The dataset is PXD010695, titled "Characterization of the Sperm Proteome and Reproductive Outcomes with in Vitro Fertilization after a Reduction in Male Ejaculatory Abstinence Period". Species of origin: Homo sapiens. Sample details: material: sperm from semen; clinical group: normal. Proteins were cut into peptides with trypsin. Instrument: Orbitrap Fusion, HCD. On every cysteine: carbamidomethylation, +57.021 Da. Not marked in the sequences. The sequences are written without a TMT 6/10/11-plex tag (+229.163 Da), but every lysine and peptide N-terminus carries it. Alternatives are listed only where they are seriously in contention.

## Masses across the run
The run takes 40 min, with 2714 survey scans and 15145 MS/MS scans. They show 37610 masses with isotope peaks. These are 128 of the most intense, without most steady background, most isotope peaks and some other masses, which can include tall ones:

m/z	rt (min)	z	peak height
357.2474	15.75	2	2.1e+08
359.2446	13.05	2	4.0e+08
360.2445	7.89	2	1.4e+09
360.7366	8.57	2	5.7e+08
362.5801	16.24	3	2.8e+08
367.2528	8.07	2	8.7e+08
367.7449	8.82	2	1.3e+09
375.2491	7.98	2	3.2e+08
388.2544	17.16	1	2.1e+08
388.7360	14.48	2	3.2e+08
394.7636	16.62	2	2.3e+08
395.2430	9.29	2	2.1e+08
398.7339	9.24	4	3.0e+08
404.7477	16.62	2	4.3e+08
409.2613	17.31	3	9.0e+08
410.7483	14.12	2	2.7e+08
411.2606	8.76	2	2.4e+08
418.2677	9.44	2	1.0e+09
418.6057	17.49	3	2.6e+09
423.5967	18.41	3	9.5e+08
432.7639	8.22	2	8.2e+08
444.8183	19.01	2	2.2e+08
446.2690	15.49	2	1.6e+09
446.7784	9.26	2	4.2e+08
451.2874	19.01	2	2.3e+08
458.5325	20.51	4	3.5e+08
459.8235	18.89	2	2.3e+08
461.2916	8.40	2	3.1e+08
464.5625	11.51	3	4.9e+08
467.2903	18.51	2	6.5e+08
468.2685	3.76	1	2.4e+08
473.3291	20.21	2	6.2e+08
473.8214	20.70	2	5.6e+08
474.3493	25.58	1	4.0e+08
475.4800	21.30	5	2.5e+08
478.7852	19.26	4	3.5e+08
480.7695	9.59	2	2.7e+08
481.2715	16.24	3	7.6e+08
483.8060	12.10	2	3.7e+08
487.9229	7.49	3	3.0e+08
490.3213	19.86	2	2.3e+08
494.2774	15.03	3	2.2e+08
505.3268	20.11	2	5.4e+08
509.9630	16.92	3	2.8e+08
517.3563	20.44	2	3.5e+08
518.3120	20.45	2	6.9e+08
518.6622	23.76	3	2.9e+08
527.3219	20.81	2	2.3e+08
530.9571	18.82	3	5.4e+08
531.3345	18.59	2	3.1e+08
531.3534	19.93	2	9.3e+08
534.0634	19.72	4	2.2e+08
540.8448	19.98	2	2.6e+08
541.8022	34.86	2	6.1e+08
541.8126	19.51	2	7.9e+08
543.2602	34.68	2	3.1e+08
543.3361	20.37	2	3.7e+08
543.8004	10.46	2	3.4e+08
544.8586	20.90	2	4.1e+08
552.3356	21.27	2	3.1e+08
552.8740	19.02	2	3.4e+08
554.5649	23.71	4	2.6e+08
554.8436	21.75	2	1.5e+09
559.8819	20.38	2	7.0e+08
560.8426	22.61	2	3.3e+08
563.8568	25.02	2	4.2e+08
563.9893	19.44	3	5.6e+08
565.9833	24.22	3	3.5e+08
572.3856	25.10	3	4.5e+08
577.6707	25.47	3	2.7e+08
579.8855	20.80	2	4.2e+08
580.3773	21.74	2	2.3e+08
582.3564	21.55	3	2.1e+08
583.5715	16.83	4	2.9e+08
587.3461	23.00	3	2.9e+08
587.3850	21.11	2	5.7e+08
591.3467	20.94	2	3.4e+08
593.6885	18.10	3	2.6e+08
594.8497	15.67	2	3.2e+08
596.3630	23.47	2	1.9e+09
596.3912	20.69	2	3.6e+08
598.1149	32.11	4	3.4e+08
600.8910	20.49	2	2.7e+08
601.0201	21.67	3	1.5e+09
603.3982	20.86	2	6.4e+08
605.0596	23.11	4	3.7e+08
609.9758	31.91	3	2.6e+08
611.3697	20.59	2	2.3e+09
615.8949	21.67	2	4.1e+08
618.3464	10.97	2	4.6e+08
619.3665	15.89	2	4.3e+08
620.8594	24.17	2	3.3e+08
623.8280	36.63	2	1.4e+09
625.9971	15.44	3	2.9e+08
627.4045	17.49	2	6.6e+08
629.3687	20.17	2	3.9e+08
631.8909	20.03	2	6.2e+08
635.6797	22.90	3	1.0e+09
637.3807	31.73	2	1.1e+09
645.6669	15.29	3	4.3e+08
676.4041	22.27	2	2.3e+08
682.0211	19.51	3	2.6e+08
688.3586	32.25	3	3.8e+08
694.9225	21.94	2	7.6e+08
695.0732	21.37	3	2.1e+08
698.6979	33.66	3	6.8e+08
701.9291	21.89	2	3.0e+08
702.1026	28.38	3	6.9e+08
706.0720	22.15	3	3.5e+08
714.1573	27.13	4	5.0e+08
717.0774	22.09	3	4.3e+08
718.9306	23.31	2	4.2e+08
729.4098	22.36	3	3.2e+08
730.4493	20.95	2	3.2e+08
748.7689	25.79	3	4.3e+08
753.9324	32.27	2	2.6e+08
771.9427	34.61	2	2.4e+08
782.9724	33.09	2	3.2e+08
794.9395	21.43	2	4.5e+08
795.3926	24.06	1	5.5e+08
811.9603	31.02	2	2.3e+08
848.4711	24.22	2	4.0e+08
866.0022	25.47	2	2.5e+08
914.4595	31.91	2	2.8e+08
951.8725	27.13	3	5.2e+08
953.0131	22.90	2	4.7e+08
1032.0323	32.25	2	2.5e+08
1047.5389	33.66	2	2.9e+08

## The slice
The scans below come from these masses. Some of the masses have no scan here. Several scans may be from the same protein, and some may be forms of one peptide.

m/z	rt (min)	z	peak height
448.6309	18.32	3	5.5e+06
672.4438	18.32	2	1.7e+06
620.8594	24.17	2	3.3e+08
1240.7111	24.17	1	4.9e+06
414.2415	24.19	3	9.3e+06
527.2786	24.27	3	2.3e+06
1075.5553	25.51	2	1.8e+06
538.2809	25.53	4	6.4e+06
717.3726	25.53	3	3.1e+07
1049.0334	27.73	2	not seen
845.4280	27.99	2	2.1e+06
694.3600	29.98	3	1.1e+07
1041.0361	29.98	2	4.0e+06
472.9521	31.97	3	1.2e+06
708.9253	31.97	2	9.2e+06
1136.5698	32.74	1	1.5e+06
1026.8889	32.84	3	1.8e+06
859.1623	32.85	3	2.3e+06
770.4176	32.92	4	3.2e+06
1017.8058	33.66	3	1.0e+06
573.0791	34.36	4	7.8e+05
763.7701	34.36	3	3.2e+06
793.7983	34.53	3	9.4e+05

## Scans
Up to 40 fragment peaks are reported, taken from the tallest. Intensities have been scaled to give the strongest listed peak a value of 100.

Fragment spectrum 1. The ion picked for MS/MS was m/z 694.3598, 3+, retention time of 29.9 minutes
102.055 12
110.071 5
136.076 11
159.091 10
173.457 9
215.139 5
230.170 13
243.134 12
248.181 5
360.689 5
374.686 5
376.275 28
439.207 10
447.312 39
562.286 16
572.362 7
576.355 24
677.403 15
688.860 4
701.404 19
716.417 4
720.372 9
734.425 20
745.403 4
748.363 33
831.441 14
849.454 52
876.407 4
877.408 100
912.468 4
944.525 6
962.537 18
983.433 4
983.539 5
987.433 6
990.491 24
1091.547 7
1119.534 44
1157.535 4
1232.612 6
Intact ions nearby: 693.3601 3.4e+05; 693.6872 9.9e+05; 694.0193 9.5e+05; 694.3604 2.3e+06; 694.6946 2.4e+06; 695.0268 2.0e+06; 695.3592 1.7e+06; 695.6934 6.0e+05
Possible identities: {"MSGGWELELN(deam)GTEAK": "near certain"}
Source protein: Complement component 1 Q subcomponent-binding protein, mitochondrial (C1QBP, Q07021)
Annotation: 102.055 = imm E; 159.091 = imm W; 215.139 = internal-EL-CO; 230.170 = whole tag; 243.134 = internal-EL; 376.275 = y1; 447.312 = y2; 562.286 = b4; 576.355 = y3; 677.403 = y4; 716.417 = y5-H2O; 720.372 = a5; 734.425 = y5; 748.363 = b5; 831.441 = y6-H2O; 849.454 = y6; 877.408 = b6; 944.525 = y7-H2O; 962.537 = y7; 990.491 = b7; 1119.534 = b8; 1232.612 = b9

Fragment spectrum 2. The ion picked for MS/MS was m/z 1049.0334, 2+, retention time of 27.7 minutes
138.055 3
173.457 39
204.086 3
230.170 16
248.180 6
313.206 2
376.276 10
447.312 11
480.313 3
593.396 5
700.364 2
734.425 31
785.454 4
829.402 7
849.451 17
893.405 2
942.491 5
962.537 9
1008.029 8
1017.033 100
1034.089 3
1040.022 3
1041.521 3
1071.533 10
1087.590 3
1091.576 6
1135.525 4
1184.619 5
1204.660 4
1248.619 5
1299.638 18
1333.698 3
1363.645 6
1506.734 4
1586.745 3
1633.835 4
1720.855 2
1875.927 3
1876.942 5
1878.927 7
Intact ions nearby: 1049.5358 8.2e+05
Compared with scan 1, the neutral mass is about 15.99 Da heavier. Recurring here: that scan's y1, y2, y5, y6 and y7. Moved by the same mass: scan 1's b6 to 893.405, b8 to 1135.525, b9 to 1248.619.
Possible identities: {"M(ox)SGGWELELN(deam)GTEAK": "near certain"}
Source protein: Complement component 1 Q subcomponent-binding protein, mitochondrial (C1QBP, Q07021)
Annotation: 230.170 = whole tag; 376.276 = y1; 447.312 = y2; 700.364 = b5-CH4SO; 734.425 = y5; 829.402 = b6-CH4SO; 849.451 = y6; 893.405 = b6; 942.491 = b7-CH4SO; 962.537 = y7; 1017.033 = prec-CH4SO 2+; 1040.022 = prec-H2O 2+; 1071.533 = b8-CH4SO; 1091.576 = y8; 1135.525 = b8; 1184.619 = b9-CH4SO; 1204.660 = y9; 1248.619 = b9; 1299.638 = b10-CH4SO; 1333.698 = y10; 1363.645 = b10; 1586.745 = b13-CH4SO; 1633.835 = y13; 1720.855 = y14

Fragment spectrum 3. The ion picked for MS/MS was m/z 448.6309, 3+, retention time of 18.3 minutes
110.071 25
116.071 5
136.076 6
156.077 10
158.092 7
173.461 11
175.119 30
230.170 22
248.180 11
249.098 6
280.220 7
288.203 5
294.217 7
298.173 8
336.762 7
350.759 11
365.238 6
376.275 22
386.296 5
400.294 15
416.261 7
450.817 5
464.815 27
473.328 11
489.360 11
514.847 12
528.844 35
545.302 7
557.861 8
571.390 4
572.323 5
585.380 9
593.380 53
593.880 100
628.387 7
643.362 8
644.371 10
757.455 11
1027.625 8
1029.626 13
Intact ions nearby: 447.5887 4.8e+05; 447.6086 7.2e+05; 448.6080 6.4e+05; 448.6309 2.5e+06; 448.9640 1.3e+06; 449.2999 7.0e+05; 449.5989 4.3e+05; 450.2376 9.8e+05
Possible identities: {"KLVEQLR": "near certain"}
Source protein: Guanine nucleotide-binding protein G(I)/G(S)/G(O) subunit gamma-7 (GNG7, O60262)
Annotation: 158.092 = y1-NH3; 175.119 = y1; 230.170 = whole tag; 288.203 = y2; 294.217 = b1 2+; 350.759 = b2 2+; 400.294 = b3 2+; 416.261 = y3; 464.815 = b4 2+; 528.844 = b5 2+; 545.302 = y4; 585.380 = b6 2+; 644.371 = y5; 757.455 = y6

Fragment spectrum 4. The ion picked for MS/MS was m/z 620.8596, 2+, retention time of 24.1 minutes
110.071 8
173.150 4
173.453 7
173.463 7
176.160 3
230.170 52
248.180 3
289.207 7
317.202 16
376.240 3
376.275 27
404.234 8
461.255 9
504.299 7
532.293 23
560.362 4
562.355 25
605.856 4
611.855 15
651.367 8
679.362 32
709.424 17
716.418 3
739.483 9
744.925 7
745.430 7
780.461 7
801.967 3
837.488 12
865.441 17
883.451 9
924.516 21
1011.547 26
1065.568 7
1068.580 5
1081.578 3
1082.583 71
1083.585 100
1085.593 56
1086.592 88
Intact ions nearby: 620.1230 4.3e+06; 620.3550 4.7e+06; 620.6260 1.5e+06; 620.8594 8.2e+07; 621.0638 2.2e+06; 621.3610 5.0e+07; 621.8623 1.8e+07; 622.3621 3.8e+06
Possible identities: {"SSGAFWK": "near certain"}
Source protein: Zinc-alpha-2-glycoprotein (AZGP1, P25311)
Annotation: 230.170 = whole tag; 289.207 = a1; 317.202 = b1; 376.240 = a2; 376.275 = y1; 404.234 = b2; 461.255 = b3; 504.299 = a4; 532.293 = b4; 562.355 = y2; 611.855 = prec-H2O 2+; 651.367 = a5; 679.362 = b5; 709.424 = y3; 780.461 = y4; 837.488 = y5; 865.441 = b6; 924.516 = y6

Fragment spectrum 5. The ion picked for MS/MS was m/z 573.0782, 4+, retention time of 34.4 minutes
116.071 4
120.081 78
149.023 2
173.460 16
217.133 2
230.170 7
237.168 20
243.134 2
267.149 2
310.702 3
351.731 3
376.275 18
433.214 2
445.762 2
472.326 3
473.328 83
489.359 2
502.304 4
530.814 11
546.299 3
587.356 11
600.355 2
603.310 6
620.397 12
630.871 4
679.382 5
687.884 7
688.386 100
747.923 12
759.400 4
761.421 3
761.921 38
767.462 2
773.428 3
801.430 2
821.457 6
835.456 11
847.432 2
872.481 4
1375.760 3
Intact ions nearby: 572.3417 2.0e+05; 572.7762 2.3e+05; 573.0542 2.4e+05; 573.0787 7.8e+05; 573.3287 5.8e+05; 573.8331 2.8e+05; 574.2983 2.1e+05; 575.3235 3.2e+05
Possible identities: {"KN(deam)GMIGLSDFFFPK": "near certain"}
Source protein: Ropporin-1-like protein (ROPN1L, Q96C74)
Annotation: 120.081 = imm F; 230.170 = whole tag; 237.168 = y2 2+; 310.702 = y3 2+; 351.731 = b2 2+; 376.275 = y1; 445.762 = b4 2+; 473.328 = y2; 502.304 = b5 2+; 530.814 = b6 2+; 587.356 = b7 2+; 620.397 = y3; 630.871 = b8 2+; 679.382 = b9-H2O 2+; 688.386 = b9 2+; 761.921 = b10 2+; 767.462 = y4; 835.456 = b11 2+; 1375.760 = b9

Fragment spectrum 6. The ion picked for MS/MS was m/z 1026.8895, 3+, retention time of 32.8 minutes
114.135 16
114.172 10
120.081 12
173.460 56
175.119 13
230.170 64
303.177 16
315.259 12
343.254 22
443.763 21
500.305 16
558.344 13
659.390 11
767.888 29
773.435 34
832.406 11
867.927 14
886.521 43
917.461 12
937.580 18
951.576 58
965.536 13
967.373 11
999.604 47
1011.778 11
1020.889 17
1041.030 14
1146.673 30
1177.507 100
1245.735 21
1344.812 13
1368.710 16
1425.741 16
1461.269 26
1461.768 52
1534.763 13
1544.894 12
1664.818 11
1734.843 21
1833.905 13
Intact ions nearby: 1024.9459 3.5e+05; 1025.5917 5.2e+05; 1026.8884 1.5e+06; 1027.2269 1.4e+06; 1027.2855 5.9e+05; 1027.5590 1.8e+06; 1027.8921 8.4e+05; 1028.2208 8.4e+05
Possible identities: {"LTNTNLLFVVAEKPLCSQCEAGR": "near certain"}
Source protein: Voltage-dependent calcium channel subunit alpha-2/delta-2 (CACNA2D2, Q9NY47)
Annotation: 120.081 = imm F; 175.119 = y1; 230.170 = whole tag; 303.177 = y3; 315.259 = a1; 343.254 = b1; 558.344 = b3; 659.390 = b4; 767.888 = y11 2+; 773.435 = b5; 832.406 = y12 2+; 867.927 = y13 2+; 886.521 = b6; 917.461 = y14 2+; 951.576 = b13 2+; 967.373 = y8; 999.604 = b7; 1020.889 = prec-H2O 3+; 1146.673 = b8; 1177.507 = y10; 1245.735 = b9; 1344.812 = b10; 1368.710 = y22 2+; 1534.763 = y11; 1544.894 = b12; 1734.843 = y13; 1833.905 = y14

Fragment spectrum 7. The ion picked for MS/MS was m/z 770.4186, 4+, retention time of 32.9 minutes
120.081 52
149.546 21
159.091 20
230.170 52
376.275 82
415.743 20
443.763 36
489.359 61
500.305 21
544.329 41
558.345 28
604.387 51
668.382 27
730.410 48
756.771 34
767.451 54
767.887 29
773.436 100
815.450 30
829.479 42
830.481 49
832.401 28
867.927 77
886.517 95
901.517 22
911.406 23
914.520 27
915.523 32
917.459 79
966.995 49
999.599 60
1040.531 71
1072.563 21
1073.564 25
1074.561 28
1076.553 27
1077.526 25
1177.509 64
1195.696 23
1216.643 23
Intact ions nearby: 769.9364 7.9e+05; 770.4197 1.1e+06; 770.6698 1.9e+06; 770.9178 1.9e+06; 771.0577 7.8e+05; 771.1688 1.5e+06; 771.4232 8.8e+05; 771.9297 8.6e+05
The same neutral mass as scan 6, in a different charge state and at about the same time. Recurring here: that scan's b5, b6, b7, y10, y11 2+, y12 2+, y13 2+ and y14 2+.
Possible identities: {"LTNTNLLFVVAEKPLCSQCEAGR": "very likely"}
Source protein: Voltage-dependent calcium channel subunit alpha-2/delta-2 (CACNA2D2, Q9NY47)
Annotation: 120.081 = imm F; 230.170 = whole tag; 558.345 = b3; 767.887 = y11 2+; 773.436 = b5; 832.401 = y12 2+; 867.927 = y13 2+; 886.517 = b6; 917.459 = y14 2+; 966.995 = y15 2+; 999.599 = b7; 1040.531 = y16 2+; 1177.509 = y10

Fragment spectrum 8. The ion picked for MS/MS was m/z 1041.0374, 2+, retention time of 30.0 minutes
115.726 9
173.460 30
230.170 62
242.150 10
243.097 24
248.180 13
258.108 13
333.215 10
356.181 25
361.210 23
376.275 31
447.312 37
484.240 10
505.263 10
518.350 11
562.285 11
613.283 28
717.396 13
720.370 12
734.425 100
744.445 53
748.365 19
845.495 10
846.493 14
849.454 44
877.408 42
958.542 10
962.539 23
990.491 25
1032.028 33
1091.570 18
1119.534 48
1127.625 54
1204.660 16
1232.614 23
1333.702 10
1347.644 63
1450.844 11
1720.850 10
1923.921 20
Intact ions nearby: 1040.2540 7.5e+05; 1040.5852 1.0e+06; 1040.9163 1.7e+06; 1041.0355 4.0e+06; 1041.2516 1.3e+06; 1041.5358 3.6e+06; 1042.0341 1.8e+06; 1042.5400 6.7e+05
Same neutral mass as scan 1, at another charge and at about the same time. The peaks in common include that scan's b7, b8, b9, y1, y2, y5, y6 and y7.
Possible identities: {"MSGGWELELN(deam)GTEAK": "near certain"}
Source protein: Complement component 1 Q subcomponent-binding protein, mitochondrial (C1QBP, Q07021)
Annotation: 230.170 = whole tag; 333.215 = a1; 361.210 = b1; 376.275 = y1; 447.312 = y2; 505.263 = b3; 562.285 = b4; 717.396 = y5-NH3; 720.370 = a5; 734.425 = y5; 748.365 = b5; 849.454 = y6; 877.408 = b6; 962.539 = y7; 990.491 = b7; 1032.028 = prec-H2O 2+; 1091.570 = y8; 1119.534 = b8; 1204.660 = y9; 1232.614 = b9; 1333.702 = y10; 1347.644 = b10; 1720.850 = y14

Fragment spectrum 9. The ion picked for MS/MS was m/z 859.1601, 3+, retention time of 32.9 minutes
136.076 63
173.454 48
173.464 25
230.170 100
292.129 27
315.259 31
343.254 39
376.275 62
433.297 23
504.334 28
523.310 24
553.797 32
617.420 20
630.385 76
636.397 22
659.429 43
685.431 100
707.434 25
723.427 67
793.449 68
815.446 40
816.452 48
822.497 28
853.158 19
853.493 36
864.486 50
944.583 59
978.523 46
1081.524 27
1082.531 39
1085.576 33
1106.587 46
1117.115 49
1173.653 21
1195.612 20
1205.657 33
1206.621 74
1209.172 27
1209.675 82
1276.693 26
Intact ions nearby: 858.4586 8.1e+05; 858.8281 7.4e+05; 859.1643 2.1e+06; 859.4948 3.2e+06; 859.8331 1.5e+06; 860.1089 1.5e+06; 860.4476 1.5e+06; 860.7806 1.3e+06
Possible identities: {"INTQEYLDVLGRPMVLAGK": "near certain"}
Source protein: Voltage-dependent calcium channel subunit alpha-2/delta-2 (CACNA2D2, Q9NY47)
Annotation: 136.076 = imm Y; 230.170 = whole tag; 315.259 = a1; 343.254 = b1; 376.275 = y1; 433.297 = y2; 504.334 = y3; 617.420 = y4; 685.431 = y11 2+; 815.446 = b5; 816.452 = b12 2+; 853.158 = prec-H2O 3+; 853.493 = prec-NH3 3+; 944.583 = y7; 1117.115 = y18 2+; 1206.621 = b8

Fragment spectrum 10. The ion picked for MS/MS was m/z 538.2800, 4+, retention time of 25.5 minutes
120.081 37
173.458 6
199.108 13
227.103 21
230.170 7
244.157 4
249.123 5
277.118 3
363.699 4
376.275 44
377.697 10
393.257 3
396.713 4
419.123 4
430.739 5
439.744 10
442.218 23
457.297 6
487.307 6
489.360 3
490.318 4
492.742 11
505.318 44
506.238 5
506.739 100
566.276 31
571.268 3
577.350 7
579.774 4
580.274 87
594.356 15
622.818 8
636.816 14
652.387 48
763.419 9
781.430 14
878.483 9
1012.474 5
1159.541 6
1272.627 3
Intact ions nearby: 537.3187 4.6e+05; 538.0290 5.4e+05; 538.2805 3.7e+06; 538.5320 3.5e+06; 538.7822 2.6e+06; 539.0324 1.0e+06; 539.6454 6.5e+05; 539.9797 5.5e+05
Possible identities: {"QVHCEEFIPEFEK": "near certain"}
Source protein: Tubulin--tyrosine ligase-like protein 12 (TTLL12, Q14166)
Annotation: 120.081 = imm F; 199.108 = internal-PE-CO; 227.103 = internal-PE; 230.170 = whole tag; 244.157 = y2-H2O 2+; 249.123 = internal-EF-CO; 277.118 = internal-EF; 376.275 = y1; 377.697 = b4 2+; 419.123 = internal-CEE; 430.739 = y5-H2O 2+; 439.744 = y5 2+; 442.218 = b5 2+; 457.297 = b2; 487.307 = y2-H2O; 505.318 = y2; 506.739 = b6 2+; 571.268 = b7-H2O 2+; 580.274 = b7 2+; 594.356 = b3; 636.816 = b8 2+; 652.387 = y3; 763.419 = y4-H2O; 781.430 = y4; 878.483 = y5; 1012.474 = b6; 1159.541 = b7; 1272.627 = b8

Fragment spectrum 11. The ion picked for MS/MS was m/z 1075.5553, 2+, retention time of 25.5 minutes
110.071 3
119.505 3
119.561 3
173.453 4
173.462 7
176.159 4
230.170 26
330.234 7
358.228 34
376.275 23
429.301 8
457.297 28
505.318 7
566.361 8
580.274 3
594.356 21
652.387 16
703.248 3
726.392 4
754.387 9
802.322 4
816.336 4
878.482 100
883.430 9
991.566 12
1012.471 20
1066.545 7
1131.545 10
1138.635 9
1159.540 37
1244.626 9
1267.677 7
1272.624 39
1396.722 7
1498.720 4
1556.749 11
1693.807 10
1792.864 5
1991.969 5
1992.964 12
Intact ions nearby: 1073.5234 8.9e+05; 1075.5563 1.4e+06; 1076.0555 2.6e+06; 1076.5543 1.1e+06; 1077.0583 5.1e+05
The same neutral mass as scan 10, in a different charge state and at about the same time. Shared peaks include that scan's b6, b7, b7 2+, b8, y1, y2, y3 and y5.
Possible identities: {"QVHCEEFIPEFEK": "near certain"}
Source protein: Tubulin--tyrosine ligase-like protein 12 (TTLL12, Q14166)
Annotation: 110.071 = imm H; 230.170 = whole tag; 330.234 = a1; 358.228 = b1; 376.275 = y1; 429.301 = a2; 457.297 = b2; 505.318 = y2; 566.361 = a3; 580.274 = b7 2+; 594.356 = b3; 652.387 = y3; 726.392 = a4; 754.387 = b4; 878.482 = y5; 883.430 = b5; 991.566 = y6; 1012.471 = b6; 1066.545 = prec-H2O 2+; 1131.545 = a7; 1138.635 = y7; 1159.540 = b7; 1244.626 = a8; 1267.677 = y8; 1272.624 = b8; 1396.722 = y9; 1498.720 = b10; 1556.749 = y10; 1693.807 = y11; 1792.864 = y12

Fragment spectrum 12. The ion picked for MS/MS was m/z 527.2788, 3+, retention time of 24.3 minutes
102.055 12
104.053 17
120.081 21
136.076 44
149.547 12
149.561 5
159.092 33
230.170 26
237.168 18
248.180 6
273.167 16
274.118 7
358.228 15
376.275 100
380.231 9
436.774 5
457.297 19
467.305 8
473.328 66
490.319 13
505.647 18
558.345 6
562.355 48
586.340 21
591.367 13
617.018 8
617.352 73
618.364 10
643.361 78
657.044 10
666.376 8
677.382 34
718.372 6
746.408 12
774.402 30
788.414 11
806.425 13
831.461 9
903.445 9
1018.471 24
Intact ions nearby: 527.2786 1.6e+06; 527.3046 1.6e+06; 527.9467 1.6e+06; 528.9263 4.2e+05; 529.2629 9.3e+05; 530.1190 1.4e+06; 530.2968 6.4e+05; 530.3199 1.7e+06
Possible identities: {"QVEGMEDWK": "near certain"}
Source protein: Zinc-alpha-2-glycoprotein (AZGP1, P25311)
Annotation: 102.055 = imm E; 104.053 = imm M; 159.092 = imm W; 230.170 = whole tag; 273.167 = y2-NH3 2+; 358.228 = b1; 376.275 = y1; 457.297 = b2; 558.345 = a3; 562.355 = y2; 586.340 = b3; 643.361 = b4; 677.382 = y3; 746.408 = a5; 774.402 = b5; 788.414 = y4-H2O; 806.425 = y4; 903.445 = b6; 1018.471 = b7

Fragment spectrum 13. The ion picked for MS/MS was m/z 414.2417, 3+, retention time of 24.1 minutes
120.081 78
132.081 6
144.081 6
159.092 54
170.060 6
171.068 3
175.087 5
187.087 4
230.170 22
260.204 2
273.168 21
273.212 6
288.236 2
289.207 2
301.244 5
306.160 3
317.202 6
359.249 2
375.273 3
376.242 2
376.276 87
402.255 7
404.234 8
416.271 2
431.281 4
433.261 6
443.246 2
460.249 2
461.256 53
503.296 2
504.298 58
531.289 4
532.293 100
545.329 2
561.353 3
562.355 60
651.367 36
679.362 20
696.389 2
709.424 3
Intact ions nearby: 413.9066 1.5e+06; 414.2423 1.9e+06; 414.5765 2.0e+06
The same neutral mass as scan 4, in a different charge state and at about the same time. The peaks in common include scan 4's b1, b2, b3, b4, b5, y1, y2 and y3.
Possible identities: {"SSGAFWK": "near certain"}
Source protein: Zinc-alpha-2-glycoprotein (AZGP1, P25311)
Annotation: 120.081 = imm F; 159.092 = imm W; 230.170 = whole tag; 273.168 = y2-NH3 2+; 289.207 = a1; 317.202 = b1; 359.249 = y1-NH3; 376.242 = a2; 376.276 = y1; 404.234 = b2; 433.261 = a3; 443.246 = b3-H2O; 461.256 = b3; 504.298 = a4; 532.293 = b4; 545.329 = y2-NH3; 562.355 = y2; 651.367 = a5; 679.362 = b5; 709.424 = y3

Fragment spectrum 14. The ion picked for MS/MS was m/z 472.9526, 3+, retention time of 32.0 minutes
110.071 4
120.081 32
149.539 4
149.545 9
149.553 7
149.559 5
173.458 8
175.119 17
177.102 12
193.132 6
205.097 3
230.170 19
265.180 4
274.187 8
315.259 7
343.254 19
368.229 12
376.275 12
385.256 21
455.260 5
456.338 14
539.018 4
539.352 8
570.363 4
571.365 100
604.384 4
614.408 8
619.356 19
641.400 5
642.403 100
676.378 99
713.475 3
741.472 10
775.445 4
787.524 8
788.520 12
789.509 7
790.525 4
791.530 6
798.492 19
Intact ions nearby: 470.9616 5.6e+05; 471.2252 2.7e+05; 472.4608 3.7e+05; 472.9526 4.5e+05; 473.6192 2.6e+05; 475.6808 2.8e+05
Possible identities: {"LIDAVGFSPLR": "near certain"}
Source protein: Chloride anion exchanger (SLC26A3, P40879)
Annotation: 120.081 = imm F; 175.119 = y1; 177.102 = internal-GF-CO; 193.132 = y3 2+; 205.097 = internal-GF; 230.170 = whole tag; 315.259 = a1; 343.254 = b1; 368.229 = y3-NH3; 385.256 = y3; 455.260 = y4-NH3; 456.338 = b2; 571.365 = b3; 614.408 = a4; 619.356 = y5; 642.403 = b4; 676.378 = y6; 713.475 = a5; 741.472 = b5; 775.445 = y7; 798.492 = b6

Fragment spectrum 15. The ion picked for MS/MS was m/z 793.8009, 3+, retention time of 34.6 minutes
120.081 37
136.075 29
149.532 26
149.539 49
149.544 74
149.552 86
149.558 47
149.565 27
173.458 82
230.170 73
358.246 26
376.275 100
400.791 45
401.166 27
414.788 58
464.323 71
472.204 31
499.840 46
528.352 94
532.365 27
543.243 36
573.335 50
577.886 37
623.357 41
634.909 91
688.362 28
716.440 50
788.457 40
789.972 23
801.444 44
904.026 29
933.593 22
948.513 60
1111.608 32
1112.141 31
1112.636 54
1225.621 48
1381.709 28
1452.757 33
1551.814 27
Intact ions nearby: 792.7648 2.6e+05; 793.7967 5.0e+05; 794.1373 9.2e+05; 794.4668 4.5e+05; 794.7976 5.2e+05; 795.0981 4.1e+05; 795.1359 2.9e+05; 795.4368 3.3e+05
Possible identities: {"KQIVAGVNYFLDVELGR": "near certain"}
Source protein: Cystatin-C (CST3, P01034)
Annotation: 120.081 = imm F; 136.075 = imm Y; 230.170 = whole tag; 358.246 = b2 2+; 414.788 = b3 2+; 464.323 = b4 2+; 499.840 = b5 2+; 528.352 = b6 2+; 573.335 = y5; 577.886 = b7 2+; 634.909 = b8 2+; 688.362 = y6; 716.440 = b9 2+; 789.972 = b10 2+; 801.444 = y7; 904.026 = b12 2+; 948.513 = y8; 1225.621 = y10; 1381.709 = y12; 1452.757 = y13; 1551.814 = y14

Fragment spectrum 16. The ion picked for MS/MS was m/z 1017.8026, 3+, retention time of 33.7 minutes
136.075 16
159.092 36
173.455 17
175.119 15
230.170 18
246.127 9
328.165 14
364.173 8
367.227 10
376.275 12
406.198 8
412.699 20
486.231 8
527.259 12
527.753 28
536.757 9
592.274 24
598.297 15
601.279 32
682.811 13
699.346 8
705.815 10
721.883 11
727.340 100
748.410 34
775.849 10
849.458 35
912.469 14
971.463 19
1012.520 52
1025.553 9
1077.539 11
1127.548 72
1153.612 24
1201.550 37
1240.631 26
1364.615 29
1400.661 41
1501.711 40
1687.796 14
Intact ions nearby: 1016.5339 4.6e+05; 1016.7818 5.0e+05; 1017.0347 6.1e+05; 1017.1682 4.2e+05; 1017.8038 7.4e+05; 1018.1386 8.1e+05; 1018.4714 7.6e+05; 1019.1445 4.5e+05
Possible identities: {"HCAEPFTEYWTCIDYTGQQLFR": "near certain"}
Source protein: NADH dehydrogenase [ubiquinone] 1 alpha subcomplex subunit 8 (NDUFA8, P51970)
Annotation: 136.075 = imm Y; 159.092 = imm W; 175.119 = y1; 230.170 = whole tag; 364.173 = b4 2+; 367.227 = b1; 412.699 = b5 2+; 486.231 = b6 2+; 527.259 = b2; 527.753 = b7-H2O 2+; 536.757 = b7 2+; 592.274 = b8-H2O 2+; 598.297 = b3; 601.279 = b8 2+; 682.811 = b9 2+; 699.346 = a4; 727.340 = b4; 748.410 = y6; 775.849 = b10 2+; 849.458 = y7; 971.463 = b6; 1012.520 = y8; 1127.548 = y9; 1201.550 = b8; 1240.631 = y10; 1364.615 = b9; 1400.661 = y11; 1501.711 = y12; 1687.796 = y13

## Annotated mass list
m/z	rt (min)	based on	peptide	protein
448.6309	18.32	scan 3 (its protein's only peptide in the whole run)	KLVEQLR	GNG7 (rests on one peptide)
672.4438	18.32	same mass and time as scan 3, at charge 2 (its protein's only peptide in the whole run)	KLVEQLR	GNG7 (rests on one peptide)
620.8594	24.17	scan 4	SSGAFWK	AZGP1
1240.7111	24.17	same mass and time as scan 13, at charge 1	SSGAFWK	AZGP1
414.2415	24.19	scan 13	SSGAFWK	AZGP1
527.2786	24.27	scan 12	QVEGMEDWK	AZGP1
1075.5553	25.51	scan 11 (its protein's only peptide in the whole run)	QVHCEEFIPEFEK	TTLL12 (rests on one peptide)
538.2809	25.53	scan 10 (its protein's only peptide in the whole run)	QVHCEEFIPEFEK	TTLL12 (rests on one peptide)
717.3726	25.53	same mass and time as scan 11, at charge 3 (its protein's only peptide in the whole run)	QVHCEEFIPEFEK	TTLL12 (rests on one peptide)
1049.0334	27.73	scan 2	M(ox)SGGWELELN(deam)GTEAK	C1QBP
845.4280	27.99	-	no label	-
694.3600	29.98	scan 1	MSGGWELELN(deam)GTEAK	C1QBP
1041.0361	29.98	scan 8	MSGGWELELN(deam)GTEAK	C1QBP
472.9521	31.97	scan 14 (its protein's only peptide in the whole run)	LIDAVGFSPLR	SLC26A3 (rests on one peptide)
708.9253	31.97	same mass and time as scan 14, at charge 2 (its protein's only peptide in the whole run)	LIDAVGFSPLR	SLC26A3 (rests on one peptide)
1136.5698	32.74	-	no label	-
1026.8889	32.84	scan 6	LTNTNLLFVVAEKPLCSQCEAGR	CACNA2D2
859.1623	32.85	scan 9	INTQEYLDVLGRPMVLAGK	CACNA2D2
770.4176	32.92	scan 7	LTNTNLLFVVAEKPLCSQCEAGR	CACNA2D2
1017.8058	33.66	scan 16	HCAEPFTEYWTCIDYTGQQLFR	NDUFA8
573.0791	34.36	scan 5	KN(deam)GMIGLSDFFFPK	ROPN1L
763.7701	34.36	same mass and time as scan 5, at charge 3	KN(deam)GMIGLSDFFFPK	ROPN1L
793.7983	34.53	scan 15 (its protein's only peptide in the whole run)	KQIVAGVNYFLDVELGR	CST3 (rests on one peptide)

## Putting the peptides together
- Scans 4, 12 and 13: 2 peptides of Zinc-alpha-2-glycoprotein (AZGP1, P25311). These scans cover residues 76-84 and 130-136 of its 298 residues.
- Scans 6, 7 and 9: 2 peptides of Voltage-dependent calcium channel subunit alpha-2/delta-2 (CACNA2D2, Q9NY47). These scans cover residues 460-478 and 1047-1069 of its 1150 residues.